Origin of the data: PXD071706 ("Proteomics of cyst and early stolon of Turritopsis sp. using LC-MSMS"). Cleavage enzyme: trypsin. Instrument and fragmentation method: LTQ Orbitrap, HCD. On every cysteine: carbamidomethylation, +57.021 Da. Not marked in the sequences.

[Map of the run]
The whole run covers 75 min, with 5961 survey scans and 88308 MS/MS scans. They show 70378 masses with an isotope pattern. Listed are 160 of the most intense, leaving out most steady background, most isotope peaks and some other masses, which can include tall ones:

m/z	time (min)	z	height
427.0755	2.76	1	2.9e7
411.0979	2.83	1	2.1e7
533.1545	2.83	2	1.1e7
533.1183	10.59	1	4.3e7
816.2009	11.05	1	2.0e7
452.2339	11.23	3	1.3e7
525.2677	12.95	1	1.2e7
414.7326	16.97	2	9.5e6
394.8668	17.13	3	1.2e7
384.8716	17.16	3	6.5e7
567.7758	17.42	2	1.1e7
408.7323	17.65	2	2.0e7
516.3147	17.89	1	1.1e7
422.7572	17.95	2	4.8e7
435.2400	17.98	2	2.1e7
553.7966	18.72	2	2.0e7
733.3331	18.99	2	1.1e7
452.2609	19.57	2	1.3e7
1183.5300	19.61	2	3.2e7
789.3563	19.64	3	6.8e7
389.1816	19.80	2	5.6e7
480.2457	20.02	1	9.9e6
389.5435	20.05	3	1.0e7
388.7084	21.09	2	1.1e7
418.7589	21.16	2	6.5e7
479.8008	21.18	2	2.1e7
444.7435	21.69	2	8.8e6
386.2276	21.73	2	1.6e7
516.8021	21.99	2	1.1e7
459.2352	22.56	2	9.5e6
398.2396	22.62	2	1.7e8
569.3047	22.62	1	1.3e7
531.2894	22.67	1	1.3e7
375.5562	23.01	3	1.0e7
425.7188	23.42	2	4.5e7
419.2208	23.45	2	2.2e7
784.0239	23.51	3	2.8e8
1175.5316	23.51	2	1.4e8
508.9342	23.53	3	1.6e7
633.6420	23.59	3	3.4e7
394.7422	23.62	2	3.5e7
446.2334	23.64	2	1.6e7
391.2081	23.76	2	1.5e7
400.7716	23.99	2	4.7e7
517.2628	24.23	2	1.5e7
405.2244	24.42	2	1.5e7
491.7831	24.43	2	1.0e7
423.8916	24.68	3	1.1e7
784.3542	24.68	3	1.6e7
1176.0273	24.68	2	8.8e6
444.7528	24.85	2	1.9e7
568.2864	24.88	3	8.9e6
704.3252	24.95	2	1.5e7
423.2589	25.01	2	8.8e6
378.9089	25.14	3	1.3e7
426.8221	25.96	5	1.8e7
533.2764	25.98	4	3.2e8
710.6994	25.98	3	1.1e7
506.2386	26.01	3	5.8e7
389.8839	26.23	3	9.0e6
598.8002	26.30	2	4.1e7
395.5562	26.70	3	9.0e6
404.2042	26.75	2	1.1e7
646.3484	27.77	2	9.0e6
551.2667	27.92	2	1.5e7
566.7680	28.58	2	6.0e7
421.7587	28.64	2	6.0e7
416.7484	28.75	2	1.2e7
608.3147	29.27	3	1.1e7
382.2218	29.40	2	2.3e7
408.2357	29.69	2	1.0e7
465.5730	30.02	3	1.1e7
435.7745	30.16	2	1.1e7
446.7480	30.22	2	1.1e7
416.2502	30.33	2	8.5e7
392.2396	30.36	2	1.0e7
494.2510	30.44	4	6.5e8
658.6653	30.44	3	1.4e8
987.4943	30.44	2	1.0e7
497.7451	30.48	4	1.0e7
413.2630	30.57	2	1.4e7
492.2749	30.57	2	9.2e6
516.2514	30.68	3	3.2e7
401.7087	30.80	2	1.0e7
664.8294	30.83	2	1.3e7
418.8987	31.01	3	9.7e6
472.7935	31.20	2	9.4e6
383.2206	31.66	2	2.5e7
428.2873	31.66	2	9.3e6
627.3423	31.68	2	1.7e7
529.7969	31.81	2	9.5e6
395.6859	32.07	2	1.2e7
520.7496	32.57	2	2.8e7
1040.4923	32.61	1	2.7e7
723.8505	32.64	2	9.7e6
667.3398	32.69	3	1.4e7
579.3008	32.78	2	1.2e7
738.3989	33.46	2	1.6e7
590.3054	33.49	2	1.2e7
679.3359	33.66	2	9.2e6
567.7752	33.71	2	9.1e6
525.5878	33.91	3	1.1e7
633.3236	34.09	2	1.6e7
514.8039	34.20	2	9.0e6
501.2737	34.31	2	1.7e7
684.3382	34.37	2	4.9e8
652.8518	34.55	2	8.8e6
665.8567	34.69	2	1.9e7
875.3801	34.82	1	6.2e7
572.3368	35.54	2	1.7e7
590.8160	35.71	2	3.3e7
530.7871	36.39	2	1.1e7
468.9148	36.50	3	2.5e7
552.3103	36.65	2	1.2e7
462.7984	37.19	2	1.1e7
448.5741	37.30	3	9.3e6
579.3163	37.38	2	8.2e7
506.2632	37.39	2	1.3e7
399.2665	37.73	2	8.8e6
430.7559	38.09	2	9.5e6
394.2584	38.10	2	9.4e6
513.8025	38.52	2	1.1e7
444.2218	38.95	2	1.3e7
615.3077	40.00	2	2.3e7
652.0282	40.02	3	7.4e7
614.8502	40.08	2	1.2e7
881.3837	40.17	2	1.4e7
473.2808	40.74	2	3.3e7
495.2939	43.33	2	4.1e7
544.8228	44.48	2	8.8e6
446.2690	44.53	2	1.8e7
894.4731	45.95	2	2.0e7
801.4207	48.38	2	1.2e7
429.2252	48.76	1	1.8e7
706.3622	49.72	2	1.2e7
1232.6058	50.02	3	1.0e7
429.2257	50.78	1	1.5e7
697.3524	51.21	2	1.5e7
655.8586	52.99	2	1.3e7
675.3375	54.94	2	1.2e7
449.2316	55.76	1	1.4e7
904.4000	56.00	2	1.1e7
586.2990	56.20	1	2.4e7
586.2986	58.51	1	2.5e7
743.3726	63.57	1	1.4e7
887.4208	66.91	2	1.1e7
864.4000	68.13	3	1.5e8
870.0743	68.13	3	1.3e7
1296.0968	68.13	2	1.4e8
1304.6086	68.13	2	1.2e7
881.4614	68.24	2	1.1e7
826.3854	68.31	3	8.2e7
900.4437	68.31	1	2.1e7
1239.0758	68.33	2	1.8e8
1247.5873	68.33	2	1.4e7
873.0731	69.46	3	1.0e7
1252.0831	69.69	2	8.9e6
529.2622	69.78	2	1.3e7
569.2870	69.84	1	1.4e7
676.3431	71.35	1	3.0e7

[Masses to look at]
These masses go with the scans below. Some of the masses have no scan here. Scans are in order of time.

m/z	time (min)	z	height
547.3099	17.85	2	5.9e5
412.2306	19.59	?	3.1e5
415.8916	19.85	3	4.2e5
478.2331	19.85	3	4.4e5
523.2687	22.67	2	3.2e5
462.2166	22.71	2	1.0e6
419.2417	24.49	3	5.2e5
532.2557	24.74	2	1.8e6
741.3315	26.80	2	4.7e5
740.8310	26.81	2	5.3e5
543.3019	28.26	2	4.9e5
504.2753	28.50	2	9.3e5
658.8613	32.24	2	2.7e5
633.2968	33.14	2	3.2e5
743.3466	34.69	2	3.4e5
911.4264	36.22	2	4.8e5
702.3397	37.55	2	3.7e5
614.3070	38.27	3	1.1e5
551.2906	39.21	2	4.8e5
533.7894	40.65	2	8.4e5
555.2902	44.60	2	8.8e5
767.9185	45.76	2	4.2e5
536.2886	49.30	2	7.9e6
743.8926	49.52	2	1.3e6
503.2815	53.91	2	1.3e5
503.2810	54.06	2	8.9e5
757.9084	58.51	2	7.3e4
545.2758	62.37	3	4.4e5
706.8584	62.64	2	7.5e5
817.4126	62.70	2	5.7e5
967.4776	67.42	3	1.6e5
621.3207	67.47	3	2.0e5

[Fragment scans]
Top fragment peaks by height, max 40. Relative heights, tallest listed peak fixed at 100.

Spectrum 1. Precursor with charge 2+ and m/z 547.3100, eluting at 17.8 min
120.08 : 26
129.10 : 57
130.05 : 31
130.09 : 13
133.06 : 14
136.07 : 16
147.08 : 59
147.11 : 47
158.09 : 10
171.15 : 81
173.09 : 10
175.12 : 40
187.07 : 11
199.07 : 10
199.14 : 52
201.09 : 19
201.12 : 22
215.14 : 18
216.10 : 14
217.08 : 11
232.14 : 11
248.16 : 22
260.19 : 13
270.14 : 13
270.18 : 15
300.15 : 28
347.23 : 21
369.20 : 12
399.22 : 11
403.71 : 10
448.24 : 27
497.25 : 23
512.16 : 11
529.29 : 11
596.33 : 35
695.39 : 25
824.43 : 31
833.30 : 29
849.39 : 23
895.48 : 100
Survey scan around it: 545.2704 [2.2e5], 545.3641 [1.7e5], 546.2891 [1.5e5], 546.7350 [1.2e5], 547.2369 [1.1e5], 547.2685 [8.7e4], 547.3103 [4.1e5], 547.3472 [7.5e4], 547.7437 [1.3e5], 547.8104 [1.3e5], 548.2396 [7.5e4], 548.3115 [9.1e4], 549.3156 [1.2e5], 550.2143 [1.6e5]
Call: VVAEVVQHGR, 99%
Peak assignments:
158.09	y1-NH3
171.15	a2
173.09	AE-CO internal
175.12	y1
199.14	b2
201.09	AE internal
232.14	y2
270.18	b3
300.15	VAE internal
369.20	y3
399.22	b4
403.71	y7-H2O 2+
448.24	y8 2+
497.25	y4
596.33	y5
695.39	y6
824.43	y7
895.48	y8

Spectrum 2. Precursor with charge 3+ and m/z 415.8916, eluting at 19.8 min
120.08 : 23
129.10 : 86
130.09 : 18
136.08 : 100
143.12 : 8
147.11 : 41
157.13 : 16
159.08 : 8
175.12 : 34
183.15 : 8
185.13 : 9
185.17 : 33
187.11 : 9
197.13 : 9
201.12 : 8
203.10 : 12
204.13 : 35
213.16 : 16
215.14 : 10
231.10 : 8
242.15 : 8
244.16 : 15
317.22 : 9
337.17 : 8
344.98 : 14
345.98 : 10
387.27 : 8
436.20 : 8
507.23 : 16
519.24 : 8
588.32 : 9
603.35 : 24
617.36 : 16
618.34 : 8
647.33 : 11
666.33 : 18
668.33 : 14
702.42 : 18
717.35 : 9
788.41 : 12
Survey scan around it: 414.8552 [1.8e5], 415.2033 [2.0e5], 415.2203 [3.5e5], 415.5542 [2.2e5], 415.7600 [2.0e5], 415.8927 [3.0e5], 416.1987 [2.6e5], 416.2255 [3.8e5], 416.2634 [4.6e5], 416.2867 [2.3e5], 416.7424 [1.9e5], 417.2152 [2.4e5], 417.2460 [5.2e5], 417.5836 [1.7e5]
Call: IQERPMAVDGK as its M+2 isotope, 80%
Peak assignments:
129.10	y1-H2O
130.09	y1-NH3
147.11	y1
187.11	y2-NH3
204.13	y2
242.15	b2
717.35	y7

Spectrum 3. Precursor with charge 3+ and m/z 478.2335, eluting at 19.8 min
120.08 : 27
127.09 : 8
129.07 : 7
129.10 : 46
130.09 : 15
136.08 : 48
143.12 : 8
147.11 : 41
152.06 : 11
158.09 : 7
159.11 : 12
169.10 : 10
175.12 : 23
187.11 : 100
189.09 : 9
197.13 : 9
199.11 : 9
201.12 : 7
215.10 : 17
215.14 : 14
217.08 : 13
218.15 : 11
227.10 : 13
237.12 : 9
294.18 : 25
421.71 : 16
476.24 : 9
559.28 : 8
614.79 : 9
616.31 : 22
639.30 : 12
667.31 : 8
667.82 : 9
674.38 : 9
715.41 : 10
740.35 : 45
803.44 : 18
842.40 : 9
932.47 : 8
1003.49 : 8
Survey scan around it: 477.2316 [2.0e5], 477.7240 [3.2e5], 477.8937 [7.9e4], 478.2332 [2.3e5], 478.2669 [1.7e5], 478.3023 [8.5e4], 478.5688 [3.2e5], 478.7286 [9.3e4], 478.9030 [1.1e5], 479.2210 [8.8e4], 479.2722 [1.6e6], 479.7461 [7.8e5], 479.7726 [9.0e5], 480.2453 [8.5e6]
Call: not identified

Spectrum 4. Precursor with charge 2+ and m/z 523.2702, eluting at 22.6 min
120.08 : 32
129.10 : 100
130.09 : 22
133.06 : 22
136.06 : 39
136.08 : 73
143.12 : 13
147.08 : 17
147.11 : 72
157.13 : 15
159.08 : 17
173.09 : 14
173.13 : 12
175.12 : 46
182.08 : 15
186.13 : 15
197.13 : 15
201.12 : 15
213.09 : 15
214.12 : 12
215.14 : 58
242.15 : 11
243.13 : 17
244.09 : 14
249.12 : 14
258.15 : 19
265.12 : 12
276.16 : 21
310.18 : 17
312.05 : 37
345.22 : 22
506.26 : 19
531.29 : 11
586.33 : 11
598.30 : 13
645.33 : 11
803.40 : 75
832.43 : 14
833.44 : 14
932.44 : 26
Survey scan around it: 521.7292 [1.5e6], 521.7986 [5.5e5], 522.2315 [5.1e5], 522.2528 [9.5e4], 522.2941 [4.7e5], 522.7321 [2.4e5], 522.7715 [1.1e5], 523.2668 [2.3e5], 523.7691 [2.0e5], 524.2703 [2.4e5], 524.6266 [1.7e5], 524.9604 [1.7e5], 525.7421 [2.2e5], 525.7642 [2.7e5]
Call: LEGTNADLGR, 99%
Peak assignments:
175.12	y1
215.14	a2
243.13	b2
345.22	y3
531.29	y5
645.33	y6
803.40	y8
932.44	y9

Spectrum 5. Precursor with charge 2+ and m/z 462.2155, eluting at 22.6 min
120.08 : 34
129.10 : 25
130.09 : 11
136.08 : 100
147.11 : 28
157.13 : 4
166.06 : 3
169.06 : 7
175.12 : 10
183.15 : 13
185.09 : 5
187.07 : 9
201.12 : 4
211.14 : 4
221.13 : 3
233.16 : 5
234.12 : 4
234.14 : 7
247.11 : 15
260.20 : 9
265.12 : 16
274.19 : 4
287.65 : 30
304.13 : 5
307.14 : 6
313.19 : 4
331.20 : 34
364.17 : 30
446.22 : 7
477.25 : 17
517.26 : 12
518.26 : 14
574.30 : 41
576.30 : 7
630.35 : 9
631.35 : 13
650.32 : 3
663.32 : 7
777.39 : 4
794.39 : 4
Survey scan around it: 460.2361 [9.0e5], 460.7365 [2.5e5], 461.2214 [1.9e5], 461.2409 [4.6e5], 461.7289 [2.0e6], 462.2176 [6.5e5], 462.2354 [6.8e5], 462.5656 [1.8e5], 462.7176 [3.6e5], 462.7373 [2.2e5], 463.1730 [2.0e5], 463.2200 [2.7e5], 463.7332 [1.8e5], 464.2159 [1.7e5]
Call: EGYPIGCK, 99%
Peak assignments:
129.10	y1-H2O
130.09	y1-NH3
136.08	imm Y
147.11	y1
169.06	b2-H2O
183.15	PI-CO internal
187.07	b2
211.14	PI internal
287.65	y5 2+
307.14	y2
364.17	y3
477.25	y4
574.30	y5
794.39	y7

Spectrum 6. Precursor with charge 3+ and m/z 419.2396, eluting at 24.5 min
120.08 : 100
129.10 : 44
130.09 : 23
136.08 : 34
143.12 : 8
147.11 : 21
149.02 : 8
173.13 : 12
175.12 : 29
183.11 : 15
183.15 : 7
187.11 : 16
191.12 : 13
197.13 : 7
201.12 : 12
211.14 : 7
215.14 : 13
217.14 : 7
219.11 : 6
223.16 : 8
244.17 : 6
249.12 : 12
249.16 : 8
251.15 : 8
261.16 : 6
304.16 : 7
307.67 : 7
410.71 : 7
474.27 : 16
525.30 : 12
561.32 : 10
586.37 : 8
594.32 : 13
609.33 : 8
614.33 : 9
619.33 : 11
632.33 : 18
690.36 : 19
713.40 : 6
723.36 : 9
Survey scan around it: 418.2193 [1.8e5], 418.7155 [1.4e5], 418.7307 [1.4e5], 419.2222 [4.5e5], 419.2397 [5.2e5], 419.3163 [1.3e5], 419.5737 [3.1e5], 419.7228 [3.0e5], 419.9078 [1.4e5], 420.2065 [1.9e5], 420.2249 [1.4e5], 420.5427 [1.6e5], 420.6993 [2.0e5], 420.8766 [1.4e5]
Call: ADKPLVGTGIER, 90%
Peak assignments:
175.12	y1
304.16	y2
307.67	y6-H2O 2+
474.27	y4
525.30	b5
614.33	y6-H2O
632.33	y6
713.40	y7-H2O

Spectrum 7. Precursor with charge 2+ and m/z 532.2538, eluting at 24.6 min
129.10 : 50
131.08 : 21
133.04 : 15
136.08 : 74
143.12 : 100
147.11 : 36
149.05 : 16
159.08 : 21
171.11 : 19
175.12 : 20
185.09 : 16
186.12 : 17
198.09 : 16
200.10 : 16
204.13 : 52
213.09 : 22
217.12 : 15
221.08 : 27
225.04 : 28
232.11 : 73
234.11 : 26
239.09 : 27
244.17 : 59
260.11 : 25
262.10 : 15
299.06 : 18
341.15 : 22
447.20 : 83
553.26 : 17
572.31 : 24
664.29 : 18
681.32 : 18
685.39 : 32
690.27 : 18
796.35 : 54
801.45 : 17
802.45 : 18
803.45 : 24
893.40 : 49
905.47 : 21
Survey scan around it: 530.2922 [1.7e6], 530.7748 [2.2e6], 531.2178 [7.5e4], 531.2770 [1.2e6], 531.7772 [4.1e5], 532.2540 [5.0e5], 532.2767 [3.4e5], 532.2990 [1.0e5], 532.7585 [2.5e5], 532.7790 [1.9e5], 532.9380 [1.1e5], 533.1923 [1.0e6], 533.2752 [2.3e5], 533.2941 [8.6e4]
Call: GIPDQYADGK, 99%
Peak assignments:
129.10	y1-H2O
136.08	imm Y
143.12	a2
147.11	y1
171.11	b2
185.09	PD-CO internal
186.12	y2-H2O
204.13	y2
213.09	PD internal
341.15	PDQ internal
447.20	y8 2+
553.26	y5
664.29	y6-NH3
681.32	y6
690.27	PDQYAD internal
796.35	y7
893.40	y8

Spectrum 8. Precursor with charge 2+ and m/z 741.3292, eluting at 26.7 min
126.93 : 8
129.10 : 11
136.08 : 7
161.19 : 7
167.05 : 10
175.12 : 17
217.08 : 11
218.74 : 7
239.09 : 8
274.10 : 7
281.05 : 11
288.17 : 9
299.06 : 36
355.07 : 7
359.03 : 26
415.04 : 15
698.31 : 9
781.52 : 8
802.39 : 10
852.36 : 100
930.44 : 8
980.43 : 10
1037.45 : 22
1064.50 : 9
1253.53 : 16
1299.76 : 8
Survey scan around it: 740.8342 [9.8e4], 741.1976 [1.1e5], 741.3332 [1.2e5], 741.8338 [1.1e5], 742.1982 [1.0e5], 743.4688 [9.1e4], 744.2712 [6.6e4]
Call: AGVSEGQPGTFCDR as its M+1 isotope, 90%
Peak assignments:
175.12	y1
217.08	SE internal
274.10	SEG internal
698.31	y5
852.36	y7
980.43	y8
1037.45	y9
1253.53	y11

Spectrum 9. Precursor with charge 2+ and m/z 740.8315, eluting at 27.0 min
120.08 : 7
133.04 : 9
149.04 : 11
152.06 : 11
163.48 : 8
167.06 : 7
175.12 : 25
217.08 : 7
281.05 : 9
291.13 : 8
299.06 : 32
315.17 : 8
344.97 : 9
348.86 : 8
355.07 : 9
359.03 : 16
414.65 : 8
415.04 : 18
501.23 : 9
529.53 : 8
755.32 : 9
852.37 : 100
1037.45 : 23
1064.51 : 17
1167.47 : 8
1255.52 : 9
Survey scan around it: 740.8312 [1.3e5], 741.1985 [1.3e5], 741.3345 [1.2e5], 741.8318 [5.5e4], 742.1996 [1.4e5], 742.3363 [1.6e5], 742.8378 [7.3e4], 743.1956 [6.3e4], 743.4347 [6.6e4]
Call: AGVSEGQPGTFCDR, 90%
Peak assignments:
120.08	imm F
133.04	imm C(cam)
175.12	y1
217.08	SE internal
315.17	b4
501.23	b6
755.32	y6
852.37	y7
1037.45	y9

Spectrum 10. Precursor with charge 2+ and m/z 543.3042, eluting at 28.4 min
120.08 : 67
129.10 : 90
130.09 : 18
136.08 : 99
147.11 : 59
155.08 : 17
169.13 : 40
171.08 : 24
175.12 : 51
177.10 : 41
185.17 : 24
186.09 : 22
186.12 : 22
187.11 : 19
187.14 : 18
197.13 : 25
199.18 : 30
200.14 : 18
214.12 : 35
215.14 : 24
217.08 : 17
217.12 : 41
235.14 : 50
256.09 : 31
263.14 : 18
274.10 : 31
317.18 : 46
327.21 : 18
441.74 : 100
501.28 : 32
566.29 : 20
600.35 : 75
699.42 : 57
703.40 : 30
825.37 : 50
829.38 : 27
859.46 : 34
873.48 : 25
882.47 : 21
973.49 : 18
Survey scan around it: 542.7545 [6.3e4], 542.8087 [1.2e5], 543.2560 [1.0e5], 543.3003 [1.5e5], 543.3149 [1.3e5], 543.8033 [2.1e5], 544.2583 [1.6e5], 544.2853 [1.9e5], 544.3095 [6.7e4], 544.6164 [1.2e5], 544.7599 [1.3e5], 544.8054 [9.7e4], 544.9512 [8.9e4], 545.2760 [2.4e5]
Call: GSEIVVATPGR, 90%
Peak assignments:
175.12	y1
256.09	b3-H2O
274.10	b3
501.28	y5
600.35	y6
699.42	y7

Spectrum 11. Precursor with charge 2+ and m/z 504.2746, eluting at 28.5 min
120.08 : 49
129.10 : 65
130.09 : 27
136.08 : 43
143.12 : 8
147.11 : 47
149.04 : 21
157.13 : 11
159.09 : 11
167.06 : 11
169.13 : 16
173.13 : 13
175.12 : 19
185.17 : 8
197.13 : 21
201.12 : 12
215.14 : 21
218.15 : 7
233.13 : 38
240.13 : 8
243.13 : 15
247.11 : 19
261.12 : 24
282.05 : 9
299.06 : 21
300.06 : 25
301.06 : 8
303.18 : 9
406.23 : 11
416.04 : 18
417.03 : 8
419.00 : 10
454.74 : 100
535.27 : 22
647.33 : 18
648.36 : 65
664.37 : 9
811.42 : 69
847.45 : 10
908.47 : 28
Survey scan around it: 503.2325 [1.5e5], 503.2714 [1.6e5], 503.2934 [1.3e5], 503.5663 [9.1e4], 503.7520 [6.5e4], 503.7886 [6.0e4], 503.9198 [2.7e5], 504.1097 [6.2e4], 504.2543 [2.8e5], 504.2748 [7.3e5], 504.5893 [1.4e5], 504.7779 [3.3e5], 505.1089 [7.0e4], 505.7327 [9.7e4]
Call: VPYIETSAK, 99%
Peak assignments:
129.10	y1-H2O
130.09	y1-NH3
136.08	imm Y
147.11	y1
169.13	a2
197.13	b2
201.12	y2-NH3
215.14	IE-CO internal
218.15	y2
233.13	PY-CO internal
243.13	IE internal
261.12	PY internal
406.23	y4
454.74	y8 2+
535.27	y5
648.36	y6
811.42	y7
908.47	y8

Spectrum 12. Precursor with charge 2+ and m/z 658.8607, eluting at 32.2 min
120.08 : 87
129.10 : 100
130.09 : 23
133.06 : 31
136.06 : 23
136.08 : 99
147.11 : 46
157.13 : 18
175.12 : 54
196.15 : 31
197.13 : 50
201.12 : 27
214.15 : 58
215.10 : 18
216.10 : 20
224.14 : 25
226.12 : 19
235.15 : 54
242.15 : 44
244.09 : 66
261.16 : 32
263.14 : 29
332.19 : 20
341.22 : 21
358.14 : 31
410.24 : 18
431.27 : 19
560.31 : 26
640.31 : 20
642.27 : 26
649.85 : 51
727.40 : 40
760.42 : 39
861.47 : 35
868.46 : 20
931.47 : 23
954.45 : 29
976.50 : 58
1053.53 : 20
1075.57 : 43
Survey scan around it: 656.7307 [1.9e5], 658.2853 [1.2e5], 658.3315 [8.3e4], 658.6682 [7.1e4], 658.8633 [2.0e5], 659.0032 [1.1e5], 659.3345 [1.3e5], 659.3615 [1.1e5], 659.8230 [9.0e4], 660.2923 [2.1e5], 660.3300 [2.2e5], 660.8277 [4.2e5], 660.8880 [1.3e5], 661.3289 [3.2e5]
Call: QLVDTTVEVANK, 99%
Peak assignments:
129.10	y1-H2O
130.09	y1-NH3
147.11	y1
214.15	a2
224.14	b2-H2O
242.15	b2
261.16	y2
332.19	y3
341.22	b3
431.27	y4
560.31	y5
649.85	precursor-H2O 2+
760.42	y7
861.47	y8
976.50	y9
1075.57	y10

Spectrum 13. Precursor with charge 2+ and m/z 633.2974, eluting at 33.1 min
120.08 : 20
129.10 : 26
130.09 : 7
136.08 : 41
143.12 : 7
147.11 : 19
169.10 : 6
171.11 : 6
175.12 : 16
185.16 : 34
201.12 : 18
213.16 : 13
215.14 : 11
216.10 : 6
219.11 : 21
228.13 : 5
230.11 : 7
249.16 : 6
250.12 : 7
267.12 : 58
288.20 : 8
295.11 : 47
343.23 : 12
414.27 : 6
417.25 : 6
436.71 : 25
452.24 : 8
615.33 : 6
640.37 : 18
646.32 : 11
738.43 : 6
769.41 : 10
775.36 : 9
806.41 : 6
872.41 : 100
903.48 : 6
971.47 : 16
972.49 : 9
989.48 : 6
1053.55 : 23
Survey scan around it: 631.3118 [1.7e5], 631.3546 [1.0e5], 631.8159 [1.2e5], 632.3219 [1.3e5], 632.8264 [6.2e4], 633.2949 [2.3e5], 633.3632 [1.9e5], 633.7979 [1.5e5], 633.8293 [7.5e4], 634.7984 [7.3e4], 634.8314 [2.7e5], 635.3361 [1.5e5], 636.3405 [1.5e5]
Call: YMVPENDEIR, 99%
Peak assignments:
136.08	imm Y
175.12	y1
267.12	a2
288.20	y2
295.11	b2
417.25	y3
436.71	y7 2+
646.32	y5
775.36	y6
872.41	y7
971.47	y8

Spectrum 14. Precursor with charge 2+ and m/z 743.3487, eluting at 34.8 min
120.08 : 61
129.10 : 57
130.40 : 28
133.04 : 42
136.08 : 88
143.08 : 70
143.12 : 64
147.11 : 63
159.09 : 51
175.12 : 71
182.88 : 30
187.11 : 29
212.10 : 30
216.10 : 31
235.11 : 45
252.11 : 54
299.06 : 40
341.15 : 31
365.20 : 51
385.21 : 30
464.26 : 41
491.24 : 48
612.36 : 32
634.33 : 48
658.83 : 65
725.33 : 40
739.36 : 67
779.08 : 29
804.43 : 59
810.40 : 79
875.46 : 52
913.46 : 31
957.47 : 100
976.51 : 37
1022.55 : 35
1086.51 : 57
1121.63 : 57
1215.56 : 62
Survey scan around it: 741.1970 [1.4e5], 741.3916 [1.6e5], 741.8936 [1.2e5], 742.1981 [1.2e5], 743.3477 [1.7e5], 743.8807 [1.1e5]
Call: AAQEEFATFSQEK, 99%
Peak assignments:
120.08	imm F
129.10	y1-H2O
143.08	b2
147.11	y1
491.24	y4
739.36	y6
810.40	y7
957.47	y8
1086.51	y9
1215.56	y10

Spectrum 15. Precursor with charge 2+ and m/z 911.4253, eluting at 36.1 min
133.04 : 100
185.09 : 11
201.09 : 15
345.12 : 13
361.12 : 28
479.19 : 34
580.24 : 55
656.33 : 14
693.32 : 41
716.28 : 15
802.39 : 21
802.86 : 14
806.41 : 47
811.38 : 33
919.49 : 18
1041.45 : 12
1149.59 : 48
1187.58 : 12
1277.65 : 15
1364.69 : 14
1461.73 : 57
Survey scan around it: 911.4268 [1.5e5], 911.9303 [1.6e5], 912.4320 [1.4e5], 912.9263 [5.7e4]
Call: AECPSQTEIIITGCDK, 99%
Peak assignments:
133.04	imm C(cam)
185.09	PS internal
201.09	b2
345.12	CPS internal
361.12	b3
479.19	y4
580.24	y5
656.33	PSQTEI internal
693.32	y6
802.39	y14-H2O 2+
802.86	y14-NH3 2+
806.41	y7
811.38	y14 2+
919.49	y8
1149.59	y10
1277.65	y11
1364.69	y12
1461.73	y13

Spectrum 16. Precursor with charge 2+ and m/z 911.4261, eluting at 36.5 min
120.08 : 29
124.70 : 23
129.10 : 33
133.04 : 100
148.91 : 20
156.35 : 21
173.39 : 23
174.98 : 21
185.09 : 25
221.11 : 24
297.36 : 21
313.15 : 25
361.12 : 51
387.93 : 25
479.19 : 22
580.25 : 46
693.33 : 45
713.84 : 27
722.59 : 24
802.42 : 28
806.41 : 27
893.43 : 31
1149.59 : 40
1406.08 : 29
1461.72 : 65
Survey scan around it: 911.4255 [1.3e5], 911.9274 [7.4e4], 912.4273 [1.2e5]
The same precursor as scan 15 and at about the same time. The peaks in common include scan 15's b3, y4, y5, y6, y7, y10 and y13.
Call: AECPSQTEIIITGCDK, 90%
Peak assignments:
129.10	y1-H2O
133.04	imm C(cam)
313.15	PSQ internal
361.12	b3
479.19	y4
580.25	y5
693.33	y6
806.41	y7
1149.59	y10
1461.72	y13

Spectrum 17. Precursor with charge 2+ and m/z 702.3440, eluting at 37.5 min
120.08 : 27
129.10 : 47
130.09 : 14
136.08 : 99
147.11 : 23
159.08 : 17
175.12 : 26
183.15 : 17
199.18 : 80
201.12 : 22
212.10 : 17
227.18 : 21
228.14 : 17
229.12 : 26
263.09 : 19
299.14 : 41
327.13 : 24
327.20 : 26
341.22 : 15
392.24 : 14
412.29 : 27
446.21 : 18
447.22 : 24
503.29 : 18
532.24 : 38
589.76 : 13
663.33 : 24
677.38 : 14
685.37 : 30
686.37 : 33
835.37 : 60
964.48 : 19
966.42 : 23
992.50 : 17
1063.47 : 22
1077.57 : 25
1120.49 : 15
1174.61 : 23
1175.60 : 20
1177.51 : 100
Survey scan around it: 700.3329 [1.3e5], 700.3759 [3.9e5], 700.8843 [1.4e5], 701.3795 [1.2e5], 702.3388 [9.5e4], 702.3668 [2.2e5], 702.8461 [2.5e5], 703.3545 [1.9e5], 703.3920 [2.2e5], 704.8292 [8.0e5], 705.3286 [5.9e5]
Call: IIGGPMGDCGLTGR, 99%
Peak assignments:
175.12	y1
199.18	a2
212.10	GGP internal
227.18	b2
228.14	IGG internal
341.22	b4
503.29	y5
532.24	y10 2+
663.33	y6
835.37	y8
966.42	y9
1063.47	y10
1120.49	y11
1177.51	y12

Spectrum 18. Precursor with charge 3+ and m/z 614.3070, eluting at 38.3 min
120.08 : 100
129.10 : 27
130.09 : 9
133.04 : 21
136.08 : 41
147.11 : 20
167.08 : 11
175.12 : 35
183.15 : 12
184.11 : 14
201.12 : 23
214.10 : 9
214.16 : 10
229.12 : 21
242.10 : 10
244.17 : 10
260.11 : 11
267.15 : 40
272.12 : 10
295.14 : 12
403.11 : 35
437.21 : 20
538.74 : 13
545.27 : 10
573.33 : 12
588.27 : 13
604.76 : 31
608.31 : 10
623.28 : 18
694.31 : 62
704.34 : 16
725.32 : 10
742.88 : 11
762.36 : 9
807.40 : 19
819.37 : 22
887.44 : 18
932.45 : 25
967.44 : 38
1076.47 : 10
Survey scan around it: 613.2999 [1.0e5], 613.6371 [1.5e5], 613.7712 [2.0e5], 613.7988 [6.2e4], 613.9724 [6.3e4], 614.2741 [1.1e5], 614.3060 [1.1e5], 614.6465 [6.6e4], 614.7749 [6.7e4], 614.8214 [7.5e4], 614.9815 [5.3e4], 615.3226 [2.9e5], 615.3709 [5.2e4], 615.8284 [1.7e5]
Call: not identified

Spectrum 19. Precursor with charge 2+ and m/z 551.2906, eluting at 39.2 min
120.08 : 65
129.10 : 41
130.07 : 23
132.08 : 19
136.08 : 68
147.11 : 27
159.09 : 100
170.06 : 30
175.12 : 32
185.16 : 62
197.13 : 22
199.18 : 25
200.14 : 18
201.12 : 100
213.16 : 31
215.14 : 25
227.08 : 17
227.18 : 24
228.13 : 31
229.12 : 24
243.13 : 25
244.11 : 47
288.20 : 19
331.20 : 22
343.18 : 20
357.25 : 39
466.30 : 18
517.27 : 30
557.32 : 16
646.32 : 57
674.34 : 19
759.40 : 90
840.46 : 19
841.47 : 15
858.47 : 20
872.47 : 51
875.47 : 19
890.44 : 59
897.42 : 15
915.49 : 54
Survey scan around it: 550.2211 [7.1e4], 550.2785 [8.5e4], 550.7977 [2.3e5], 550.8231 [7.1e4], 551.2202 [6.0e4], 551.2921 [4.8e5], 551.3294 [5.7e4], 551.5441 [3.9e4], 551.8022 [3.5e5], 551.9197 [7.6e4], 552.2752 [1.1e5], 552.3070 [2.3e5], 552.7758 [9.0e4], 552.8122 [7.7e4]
Call: WGVIEVENR, 99%
Peak assignments:
159.09	imm W
175.12	y1
244.11	b2
343.18	b3
517.27	y4
646.32	y5
759.40	y6
840.46	y7-H2O
858.47	y7
915.49	y8

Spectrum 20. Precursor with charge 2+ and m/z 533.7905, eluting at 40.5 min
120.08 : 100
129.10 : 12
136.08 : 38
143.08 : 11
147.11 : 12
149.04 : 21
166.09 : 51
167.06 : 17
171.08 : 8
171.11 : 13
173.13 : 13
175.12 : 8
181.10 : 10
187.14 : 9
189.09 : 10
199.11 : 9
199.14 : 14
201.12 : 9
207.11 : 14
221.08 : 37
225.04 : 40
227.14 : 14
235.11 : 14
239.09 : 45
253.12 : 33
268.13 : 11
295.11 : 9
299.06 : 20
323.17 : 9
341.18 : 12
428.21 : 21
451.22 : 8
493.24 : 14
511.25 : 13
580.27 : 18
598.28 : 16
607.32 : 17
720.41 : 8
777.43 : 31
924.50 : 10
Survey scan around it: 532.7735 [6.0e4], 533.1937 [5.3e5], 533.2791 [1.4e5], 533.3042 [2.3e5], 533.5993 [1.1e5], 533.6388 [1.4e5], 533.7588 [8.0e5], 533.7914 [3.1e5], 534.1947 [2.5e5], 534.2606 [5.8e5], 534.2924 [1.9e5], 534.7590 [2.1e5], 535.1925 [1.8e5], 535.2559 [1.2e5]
Call: AAFGLANAGFK, 99%
Peak assignments:
120.08	imm F
129.10	y1-H2O
143.08	b2
147.11	y1
607.32	y6
720.41	y7
777.43	y8
924.50	y9

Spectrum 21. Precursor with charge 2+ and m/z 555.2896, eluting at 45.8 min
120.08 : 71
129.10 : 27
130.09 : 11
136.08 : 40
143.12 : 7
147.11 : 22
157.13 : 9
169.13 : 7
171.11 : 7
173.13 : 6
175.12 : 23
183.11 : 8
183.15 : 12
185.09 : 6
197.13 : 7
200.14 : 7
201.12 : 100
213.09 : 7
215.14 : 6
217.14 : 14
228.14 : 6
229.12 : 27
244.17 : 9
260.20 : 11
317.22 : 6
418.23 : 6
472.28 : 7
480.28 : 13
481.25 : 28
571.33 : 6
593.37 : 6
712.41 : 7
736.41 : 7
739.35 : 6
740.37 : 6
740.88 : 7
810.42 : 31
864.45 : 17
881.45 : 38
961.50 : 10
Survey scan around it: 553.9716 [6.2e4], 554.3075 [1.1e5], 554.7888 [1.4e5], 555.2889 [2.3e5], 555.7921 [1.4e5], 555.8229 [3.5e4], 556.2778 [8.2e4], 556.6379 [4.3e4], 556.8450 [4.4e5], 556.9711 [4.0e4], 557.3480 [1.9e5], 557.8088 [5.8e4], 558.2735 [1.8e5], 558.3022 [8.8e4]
Call: DLAGCIYGIK, 99%
Peak assignments:
129.10	y1-H2O
130.09	y1-NH3
136.08	imm Y
143.12	GI-CO internal
147.11	y1
171.11	GI internal
201.12	a2
229.12	b2
260.20	y2
317.22	y3
480.28	y4
593.37	y5
810.42	y7
881.45	y8

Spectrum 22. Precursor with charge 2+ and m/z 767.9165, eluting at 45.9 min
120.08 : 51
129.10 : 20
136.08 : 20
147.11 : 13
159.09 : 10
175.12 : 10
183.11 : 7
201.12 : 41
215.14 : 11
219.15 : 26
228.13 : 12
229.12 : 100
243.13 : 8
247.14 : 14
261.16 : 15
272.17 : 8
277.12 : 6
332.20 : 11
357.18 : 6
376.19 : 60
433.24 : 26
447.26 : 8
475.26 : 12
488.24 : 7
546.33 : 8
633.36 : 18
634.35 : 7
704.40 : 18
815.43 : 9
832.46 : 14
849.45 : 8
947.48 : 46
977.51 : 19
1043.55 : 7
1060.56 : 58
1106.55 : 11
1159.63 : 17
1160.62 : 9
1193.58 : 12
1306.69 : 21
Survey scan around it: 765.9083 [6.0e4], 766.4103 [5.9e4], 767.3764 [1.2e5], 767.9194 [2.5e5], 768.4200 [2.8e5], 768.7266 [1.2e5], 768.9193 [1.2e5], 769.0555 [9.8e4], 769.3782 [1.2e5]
Call: VEFVLDQASITANK, 99%
Peak assignments:
120.08	imm F
129.10	y1-H2O
147.11	y1
201.12	a2
215.14	IT internal
219.15	FV-CO internal
229.12	b2
247.14	FV internal
261.16	y2
277.12	EF internal
332.20	y3
357.18	LDQ internal
376.19	b3
433.24	y4
447.26	a4
475.26	b4
633.36	y6
704.40	y7
815.43	y8-NH3
832.46	y8
947.48	y9
1043.55	y10-NH3
1060.56	y10
1159.63	y11
1306.69	y12

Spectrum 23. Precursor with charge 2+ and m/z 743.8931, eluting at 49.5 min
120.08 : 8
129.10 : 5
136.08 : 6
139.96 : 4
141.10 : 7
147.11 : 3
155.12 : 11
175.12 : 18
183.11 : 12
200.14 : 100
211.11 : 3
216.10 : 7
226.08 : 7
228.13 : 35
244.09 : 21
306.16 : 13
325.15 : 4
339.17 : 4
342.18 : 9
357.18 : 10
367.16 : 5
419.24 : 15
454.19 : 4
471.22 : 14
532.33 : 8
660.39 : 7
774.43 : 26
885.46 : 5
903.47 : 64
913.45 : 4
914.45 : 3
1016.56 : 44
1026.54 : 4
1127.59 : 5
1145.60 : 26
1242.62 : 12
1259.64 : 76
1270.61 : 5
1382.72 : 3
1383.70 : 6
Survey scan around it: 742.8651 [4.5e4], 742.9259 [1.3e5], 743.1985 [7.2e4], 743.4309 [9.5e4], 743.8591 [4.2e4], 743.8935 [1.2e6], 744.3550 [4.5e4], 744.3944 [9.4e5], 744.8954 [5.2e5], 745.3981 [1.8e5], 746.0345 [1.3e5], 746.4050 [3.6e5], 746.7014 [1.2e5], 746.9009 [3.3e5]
Call: no confident match

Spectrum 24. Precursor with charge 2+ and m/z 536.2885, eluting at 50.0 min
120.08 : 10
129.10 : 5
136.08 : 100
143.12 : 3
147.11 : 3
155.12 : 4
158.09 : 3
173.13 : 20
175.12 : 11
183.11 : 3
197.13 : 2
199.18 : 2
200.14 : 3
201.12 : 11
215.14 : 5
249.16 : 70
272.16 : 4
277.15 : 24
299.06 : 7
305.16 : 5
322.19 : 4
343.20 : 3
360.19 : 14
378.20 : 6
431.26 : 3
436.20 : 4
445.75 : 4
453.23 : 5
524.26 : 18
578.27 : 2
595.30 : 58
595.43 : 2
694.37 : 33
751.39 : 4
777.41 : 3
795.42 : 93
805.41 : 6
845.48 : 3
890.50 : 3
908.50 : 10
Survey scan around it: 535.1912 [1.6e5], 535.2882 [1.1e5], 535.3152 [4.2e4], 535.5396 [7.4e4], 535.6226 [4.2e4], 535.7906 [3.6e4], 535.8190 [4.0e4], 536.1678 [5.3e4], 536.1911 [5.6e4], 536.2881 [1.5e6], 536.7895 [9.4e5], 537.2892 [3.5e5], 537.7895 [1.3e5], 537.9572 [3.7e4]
Call: YLTVAAMFR, 99%
Peak assignments:
120.08	imm F
136.08	imm Y
158.09	y1-NH3
173.13	TV-CO internal
175.12	y1
183.11	TV-H2O internal
197.13	LT-H2O internal
201.12	TV internal
215.14	LT internal
249.16	a2
272.16	TVA internal
277.15	b2
305.16	y2-NH3
322.19	y2
343.20	TVAA internal
360.19	b3-H2O
378.20	b3
436.20	y3-NH3
445.75	y8-H2O 2+
453.23	y3
524.26	y4
578.27	y5-NH3
595.30	y5
694.37	y6
777.41	y7-H2O
795.42	y7
890.50	y8-H2O
908.50	y8

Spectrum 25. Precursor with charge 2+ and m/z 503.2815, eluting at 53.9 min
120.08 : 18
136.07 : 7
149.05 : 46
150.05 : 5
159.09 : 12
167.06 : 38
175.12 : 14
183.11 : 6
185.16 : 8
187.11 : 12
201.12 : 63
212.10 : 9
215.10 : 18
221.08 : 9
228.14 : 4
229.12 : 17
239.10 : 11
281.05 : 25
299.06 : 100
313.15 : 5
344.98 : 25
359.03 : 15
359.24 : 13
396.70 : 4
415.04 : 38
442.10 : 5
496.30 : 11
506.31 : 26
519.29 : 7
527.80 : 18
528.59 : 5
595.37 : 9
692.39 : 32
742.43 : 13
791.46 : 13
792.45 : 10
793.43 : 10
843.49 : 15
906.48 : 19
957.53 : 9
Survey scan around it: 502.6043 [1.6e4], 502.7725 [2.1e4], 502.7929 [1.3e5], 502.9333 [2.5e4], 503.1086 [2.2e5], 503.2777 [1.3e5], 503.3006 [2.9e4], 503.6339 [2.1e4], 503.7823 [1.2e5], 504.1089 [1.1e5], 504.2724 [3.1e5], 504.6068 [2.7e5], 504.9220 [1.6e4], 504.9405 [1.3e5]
Call: VDVWFALR, 99%
Peak assignments:
120.08	imm F
159.09	imm W
175.12	y1
187.11	a2
215.10	b2
359.24	y3
506.31	y4
692.39	y5
791.46	y6
906.48	y7

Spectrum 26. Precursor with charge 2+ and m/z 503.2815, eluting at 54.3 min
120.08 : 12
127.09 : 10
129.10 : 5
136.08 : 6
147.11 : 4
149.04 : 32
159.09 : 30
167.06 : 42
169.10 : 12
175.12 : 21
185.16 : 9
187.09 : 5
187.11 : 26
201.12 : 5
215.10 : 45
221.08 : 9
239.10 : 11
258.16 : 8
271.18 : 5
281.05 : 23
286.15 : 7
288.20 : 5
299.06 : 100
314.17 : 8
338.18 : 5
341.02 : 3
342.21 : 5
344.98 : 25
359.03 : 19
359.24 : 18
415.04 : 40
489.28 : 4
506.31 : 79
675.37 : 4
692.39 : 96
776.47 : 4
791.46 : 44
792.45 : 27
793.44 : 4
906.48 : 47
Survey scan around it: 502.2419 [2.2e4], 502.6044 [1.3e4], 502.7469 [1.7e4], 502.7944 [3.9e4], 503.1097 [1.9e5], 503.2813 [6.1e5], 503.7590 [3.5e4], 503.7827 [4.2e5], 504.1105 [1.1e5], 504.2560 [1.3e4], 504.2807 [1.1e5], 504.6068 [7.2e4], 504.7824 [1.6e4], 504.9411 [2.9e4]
Same precursor as scan 25 and at about the same time. The peaks in common include that scan's b2, y1, y3, y4, y5, y6 and y7.
Call: VDVWFALR, 99%
Peak assignments:
120.08	imm F
159.09	imm W
175.12	y1
187.11	a2
215.10	b2
271.18	y2-NH3
288.20	y2
314.17	b3
338.18	y5-NH3 2+
342.21	y3-NH3
359.24	y3
489.28	y4-NH3
506.31	y4
675.37	y5-NH3
692.39	y5
791.46	y6
906.48	y7

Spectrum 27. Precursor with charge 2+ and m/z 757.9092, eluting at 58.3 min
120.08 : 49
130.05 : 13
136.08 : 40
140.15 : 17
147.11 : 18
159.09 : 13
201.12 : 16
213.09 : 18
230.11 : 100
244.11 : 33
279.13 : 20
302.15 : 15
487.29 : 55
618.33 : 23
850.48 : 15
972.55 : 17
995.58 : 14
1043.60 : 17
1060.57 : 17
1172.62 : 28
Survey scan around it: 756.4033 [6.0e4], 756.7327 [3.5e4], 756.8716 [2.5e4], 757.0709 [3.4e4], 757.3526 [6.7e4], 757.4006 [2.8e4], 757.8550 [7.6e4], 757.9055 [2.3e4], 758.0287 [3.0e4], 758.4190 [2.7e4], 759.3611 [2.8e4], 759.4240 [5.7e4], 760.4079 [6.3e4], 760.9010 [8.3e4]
Call: GWVEALQLMPVGSK, 99%
Peak assignments:
147.11	y1
159.09	imm W
244.11	b2
487.29	y5
618.33	y6
972.55	y9
1043.60	y10
1172.62	y11

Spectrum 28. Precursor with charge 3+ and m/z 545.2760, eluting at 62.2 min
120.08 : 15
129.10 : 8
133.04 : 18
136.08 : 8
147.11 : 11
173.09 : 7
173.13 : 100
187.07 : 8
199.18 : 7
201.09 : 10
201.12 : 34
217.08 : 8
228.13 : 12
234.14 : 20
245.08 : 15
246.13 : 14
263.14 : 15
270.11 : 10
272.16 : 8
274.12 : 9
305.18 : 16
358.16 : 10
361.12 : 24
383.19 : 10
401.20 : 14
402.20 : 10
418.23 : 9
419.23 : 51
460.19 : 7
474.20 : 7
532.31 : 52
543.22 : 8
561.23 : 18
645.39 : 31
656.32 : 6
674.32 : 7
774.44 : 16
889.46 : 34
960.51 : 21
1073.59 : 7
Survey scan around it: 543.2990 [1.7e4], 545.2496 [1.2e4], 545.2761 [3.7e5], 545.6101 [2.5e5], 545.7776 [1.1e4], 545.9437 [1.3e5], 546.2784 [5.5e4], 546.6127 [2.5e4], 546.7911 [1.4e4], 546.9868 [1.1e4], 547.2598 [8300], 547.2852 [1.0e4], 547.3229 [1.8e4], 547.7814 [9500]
Call: SIAECLADELINASK, 99%
Peak assignments:
129.10	y1-H2O
133.04	imm C(cam)
147.11	y1
173.09	AE-CO internal
173.13	a2
187.07	AD internal
201.09	AE internal
201.12	b2
217.08	DE-CO internal
228.13	IN internal
234.14	y2
245.08	DE internal
246.13	CL-CO internal
272.16	b3
274.12	CL internal
305.18	y3
358.16	DEL internal
361.12	AEC internal
383.19	b4-H2O
401.20	b4
402.20	y4-NH3
419.23	y4
460.19	CLAD internal
474.20	IAEC internal
532.31	y5
543.22	b5-H2O
561.23	b5
645.39	y6
656.32	b6-H2O
674.32	b6
774.44	y7
889.46	y8
960.51	y9
1073.59	y10

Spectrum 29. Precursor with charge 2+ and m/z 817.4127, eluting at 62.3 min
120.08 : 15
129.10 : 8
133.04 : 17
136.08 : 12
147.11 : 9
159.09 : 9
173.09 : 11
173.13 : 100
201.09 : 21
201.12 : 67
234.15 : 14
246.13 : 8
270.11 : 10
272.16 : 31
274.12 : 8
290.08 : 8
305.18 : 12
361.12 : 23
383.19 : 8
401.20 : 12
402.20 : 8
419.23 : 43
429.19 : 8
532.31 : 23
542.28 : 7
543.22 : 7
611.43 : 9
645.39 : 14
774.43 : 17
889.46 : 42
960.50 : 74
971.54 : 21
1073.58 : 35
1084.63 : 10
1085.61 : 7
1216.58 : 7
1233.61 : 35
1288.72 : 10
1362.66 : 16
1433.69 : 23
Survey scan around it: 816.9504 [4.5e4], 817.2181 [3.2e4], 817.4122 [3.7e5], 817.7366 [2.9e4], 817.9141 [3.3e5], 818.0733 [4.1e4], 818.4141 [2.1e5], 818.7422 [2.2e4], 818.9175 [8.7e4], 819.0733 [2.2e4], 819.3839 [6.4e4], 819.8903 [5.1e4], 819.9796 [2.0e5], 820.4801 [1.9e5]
The same neutral mass as scan 28, at another charge and at about the same time. The peaks in common include that scan's y3, y4, y5, y6, y7, y8, y9 and y10.
Call: SIAECLADELINASK, 99%
Peak assignments:
129.10	y1-H2O
133.04	imm C(cam)
147.11	y1
173.09	AE-CO internal
173.13	a2
201.09	AE internal
201.12	b2
234.15	y2
272.16	b3
274.12	CL internal
290.08	EC internal
305.18	y3
361.12	AEC internal
383.19	b4-H2O
401.20	b4
402.20	y4-NH3
419.23	y4
532.31	y5
543.22	b5-H2O
645.39	y6
774.43	y7
889.46	y8
960.50	y9
1073.58	y10
1216.58	y11-NH3
1233.61	y11
1362.66	y12
1433.69	y13

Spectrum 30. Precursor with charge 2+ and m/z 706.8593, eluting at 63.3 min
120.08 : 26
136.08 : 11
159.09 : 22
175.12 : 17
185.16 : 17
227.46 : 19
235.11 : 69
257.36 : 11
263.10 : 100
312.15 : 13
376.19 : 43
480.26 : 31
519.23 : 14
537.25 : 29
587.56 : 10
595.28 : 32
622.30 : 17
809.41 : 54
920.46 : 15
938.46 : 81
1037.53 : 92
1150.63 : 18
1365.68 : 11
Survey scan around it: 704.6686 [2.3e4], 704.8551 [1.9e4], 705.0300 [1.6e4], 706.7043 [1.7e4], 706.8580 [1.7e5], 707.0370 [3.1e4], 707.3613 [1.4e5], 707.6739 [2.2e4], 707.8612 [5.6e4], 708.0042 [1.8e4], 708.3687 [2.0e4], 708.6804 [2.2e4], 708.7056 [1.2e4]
Call: DFIIESLDASFR, 90%
Peak assignments:
120.08	imm F
175.12	y1
235.11	a2
263.10	b2
376.19	b3
480.26	y4
595.28	y5
1037.53	y9

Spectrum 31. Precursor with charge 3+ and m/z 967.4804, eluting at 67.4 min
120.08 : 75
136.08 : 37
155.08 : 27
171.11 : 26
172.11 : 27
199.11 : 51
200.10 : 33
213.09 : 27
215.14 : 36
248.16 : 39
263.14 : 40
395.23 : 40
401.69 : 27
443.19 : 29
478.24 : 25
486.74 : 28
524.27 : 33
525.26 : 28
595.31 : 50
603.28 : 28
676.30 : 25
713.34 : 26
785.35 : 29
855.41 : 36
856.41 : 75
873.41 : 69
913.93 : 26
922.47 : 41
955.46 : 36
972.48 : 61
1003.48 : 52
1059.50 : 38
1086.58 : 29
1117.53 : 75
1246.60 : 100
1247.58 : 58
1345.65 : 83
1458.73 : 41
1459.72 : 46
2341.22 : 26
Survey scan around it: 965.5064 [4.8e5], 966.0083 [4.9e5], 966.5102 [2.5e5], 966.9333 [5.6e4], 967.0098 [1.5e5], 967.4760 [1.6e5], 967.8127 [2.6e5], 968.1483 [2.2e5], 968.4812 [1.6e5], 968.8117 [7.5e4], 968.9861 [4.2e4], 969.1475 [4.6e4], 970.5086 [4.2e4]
Call: QAPDFTAAAVLGNGEIVENFNFAEFTK, 99%
Peak assignments:
120.08	imm F
171.11	AV internal
172.11	a2
200.10	b2
213.09	PD internal
248.16	y2
395.23	y3
524.27	y4
595.31	y5
713.34	b7-H2O
785.35	b8-NH3
855.41	b9-H2O
856.41	y7
873.41	b9
955.46	b10-NH3
972.48	b10
1003.48	y8
1117.53	y9
1246.60	y10
1345.65	y11
1458.73	y12
1459.72	y12 isotope

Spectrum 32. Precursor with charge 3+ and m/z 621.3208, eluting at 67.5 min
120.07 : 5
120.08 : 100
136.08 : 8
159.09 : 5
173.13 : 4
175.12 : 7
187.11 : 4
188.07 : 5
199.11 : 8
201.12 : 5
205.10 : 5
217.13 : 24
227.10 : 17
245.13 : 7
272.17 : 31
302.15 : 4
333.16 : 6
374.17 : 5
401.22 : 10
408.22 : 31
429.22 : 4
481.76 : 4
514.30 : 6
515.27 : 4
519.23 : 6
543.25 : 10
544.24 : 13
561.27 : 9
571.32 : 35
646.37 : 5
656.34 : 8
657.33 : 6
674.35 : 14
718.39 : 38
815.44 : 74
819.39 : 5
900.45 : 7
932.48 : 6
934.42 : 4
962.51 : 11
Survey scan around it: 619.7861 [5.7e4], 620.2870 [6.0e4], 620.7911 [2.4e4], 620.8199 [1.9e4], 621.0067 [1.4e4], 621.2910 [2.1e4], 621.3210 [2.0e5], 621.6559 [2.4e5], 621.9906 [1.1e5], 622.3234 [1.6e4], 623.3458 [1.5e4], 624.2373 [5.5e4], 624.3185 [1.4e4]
Call: QGFIDLPEFPFGLEPR, 99%
Peak assignments:
120.08	imm F
175.12	y1
199.11	PE-CO internal
205.10	GF internal
217.13	FP-CO internal
227.10	PE internal
245.13	FP internal
272.17	y2
302.15	PFG internal
333.16	b3
374.17	PEF internal
401.22	y3
408.22	y7 2+
429.22	b4-NH3
481.76	y8 2+
514.30	y4
543.25	b5-H2O
544.24	b5-NH3
561.27	b5
571.32	y5
656.34	b6-H2O
657.33	b6-NH3
674.35	b6
718.39	y6
815.44	y7
900.45	b8
962.51	y8

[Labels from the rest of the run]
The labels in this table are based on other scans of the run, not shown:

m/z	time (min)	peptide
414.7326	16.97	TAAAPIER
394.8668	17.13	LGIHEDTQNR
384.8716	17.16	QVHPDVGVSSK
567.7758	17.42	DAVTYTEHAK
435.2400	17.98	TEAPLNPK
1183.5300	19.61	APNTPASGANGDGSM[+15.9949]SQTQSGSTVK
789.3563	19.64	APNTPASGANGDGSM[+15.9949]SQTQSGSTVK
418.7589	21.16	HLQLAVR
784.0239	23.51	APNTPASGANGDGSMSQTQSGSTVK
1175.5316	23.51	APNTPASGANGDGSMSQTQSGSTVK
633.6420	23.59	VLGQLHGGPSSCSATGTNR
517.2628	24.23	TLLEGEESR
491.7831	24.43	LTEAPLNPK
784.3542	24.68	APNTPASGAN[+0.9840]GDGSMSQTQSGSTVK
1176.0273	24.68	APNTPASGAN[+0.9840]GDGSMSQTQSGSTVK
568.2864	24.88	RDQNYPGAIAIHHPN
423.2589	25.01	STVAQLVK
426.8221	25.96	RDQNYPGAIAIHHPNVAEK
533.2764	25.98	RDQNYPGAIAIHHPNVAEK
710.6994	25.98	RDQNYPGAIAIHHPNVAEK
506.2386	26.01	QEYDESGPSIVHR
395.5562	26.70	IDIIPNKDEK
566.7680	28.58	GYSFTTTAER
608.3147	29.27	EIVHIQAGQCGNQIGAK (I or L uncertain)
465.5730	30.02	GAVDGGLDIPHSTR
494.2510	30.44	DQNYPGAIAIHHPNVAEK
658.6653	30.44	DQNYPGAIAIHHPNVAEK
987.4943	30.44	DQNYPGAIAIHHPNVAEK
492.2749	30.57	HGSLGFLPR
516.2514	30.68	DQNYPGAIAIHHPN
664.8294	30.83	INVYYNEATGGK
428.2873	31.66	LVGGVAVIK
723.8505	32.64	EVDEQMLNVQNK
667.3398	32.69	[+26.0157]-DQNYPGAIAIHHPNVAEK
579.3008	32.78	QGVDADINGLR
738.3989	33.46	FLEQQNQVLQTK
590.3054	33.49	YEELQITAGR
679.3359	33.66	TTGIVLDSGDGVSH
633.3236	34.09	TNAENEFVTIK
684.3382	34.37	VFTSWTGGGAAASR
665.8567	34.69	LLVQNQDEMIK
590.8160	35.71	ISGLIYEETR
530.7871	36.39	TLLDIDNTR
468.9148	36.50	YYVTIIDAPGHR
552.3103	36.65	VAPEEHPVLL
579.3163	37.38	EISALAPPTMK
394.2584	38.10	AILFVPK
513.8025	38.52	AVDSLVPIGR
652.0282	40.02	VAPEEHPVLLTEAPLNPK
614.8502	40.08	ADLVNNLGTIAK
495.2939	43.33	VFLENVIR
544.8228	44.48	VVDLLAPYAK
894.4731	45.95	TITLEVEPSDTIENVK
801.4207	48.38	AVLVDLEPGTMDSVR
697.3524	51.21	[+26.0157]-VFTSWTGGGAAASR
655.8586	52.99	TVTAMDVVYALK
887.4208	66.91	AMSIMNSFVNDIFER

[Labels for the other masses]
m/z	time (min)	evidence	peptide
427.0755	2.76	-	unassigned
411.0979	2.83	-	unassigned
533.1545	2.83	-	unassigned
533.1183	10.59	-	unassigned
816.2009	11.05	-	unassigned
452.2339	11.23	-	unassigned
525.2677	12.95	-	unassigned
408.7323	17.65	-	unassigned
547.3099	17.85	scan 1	VVAEVVQHGR
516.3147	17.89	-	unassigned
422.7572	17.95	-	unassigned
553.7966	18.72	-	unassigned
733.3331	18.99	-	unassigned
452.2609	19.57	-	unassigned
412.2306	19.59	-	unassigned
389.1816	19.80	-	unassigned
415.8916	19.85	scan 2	IQERPMAVDGK as its M+2 isotope (uncertain)
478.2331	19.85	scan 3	unassigned
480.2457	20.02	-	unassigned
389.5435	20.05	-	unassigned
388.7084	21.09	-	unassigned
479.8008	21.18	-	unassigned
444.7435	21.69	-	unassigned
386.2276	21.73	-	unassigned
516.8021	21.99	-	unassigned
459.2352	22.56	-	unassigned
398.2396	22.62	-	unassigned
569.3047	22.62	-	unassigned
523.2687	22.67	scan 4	LEGTNADLGR
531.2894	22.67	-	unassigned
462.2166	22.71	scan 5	EGYPIGCK
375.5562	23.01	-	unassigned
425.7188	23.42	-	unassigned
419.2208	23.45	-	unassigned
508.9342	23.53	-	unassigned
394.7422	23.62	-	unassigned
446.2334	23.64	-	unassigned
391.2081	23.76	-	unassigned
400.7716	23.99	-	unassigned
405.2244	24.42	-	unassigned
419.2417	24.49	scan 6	ADKPLVGTGIER
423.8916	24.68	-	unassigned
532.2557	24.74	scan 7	GIPDQYADGK
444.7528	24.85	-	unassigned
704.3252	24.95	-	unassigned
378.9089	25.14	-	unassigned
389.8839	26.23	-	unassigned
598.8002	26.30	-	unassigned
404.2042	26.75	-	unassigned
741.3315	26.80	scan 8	AGVSEGQPGTFCDR as its M+1 isotope
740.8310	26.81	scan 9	AGVSEGQPGTFCDR
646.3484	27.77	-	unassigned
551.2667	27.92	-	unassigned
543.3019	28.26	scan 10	GSEIVVATPGR
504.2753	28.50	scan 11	VPYIETSAK
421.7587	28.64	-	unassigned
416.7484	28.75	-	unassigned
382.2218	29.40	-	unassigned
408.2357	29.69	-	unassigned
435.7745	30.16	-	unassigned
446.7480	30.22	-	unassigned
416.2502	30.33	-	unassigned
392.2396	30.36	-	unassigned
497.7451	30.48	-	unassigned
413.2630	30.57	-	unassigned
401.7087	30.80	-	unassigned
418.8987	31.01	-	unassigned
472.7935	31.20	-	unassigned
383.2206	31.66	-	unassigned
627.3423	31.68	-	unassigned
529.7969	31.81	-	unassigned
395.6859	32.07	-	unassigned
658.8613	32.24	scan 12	QLVDTTVEVANK
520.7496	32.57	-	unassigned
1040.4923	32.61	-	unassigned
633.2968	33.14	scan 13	YMVPENDEIR
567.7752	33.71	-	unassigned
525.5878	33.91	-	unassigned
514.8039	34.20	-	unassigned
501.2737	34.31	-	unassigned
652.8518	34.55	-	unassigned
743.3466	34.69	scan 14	AAQEEFATFSQEK
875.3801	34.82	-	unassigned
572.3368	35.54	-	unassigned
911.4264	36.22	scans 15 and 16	AECPSQTEIIITGCDK
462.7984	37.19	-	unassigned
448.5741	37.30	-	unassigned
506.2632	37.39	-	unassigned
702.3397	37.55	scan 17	IIGGPMGDCGLTGR
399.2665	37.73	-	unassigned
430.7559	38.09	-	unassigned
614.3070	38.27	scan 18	unassigned
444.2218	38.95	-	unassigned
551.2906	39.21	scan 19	WGVIEVENR
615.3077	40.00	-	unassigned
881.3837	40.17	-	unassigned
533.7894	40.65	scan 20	AAFGLANAGFK
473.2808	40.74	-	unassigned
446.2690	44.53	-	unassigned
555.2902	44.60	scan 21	DLAGCIYGIK
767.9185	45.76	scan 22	VEFVLDQASITANK
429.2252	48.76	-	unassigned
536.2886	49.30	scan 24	YLTVAAMFR
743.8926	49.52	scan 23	unassigned
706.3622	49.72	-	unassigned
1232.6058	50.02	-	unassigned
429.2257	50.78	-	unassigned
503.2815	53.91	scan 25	VDVWFALR
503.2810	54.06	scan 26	VDVWFALR
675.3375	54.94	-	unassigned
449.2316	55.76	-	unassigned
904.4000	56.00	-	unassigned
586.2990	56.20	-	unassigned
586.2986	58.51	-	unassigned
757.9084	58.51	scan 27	GWVEALQLMPVGSK
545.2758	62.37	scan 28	SIAECLADELINASK
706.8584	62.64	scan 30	DFIIESLDASFR
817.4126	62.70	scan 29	SIAECLADELINASK
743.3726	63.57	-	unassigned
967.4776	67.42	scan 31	QAPDFTAAAVLGNGEIVENFNFAEFTK
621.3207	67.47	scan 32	QGFIDLPEFPFGLEPR
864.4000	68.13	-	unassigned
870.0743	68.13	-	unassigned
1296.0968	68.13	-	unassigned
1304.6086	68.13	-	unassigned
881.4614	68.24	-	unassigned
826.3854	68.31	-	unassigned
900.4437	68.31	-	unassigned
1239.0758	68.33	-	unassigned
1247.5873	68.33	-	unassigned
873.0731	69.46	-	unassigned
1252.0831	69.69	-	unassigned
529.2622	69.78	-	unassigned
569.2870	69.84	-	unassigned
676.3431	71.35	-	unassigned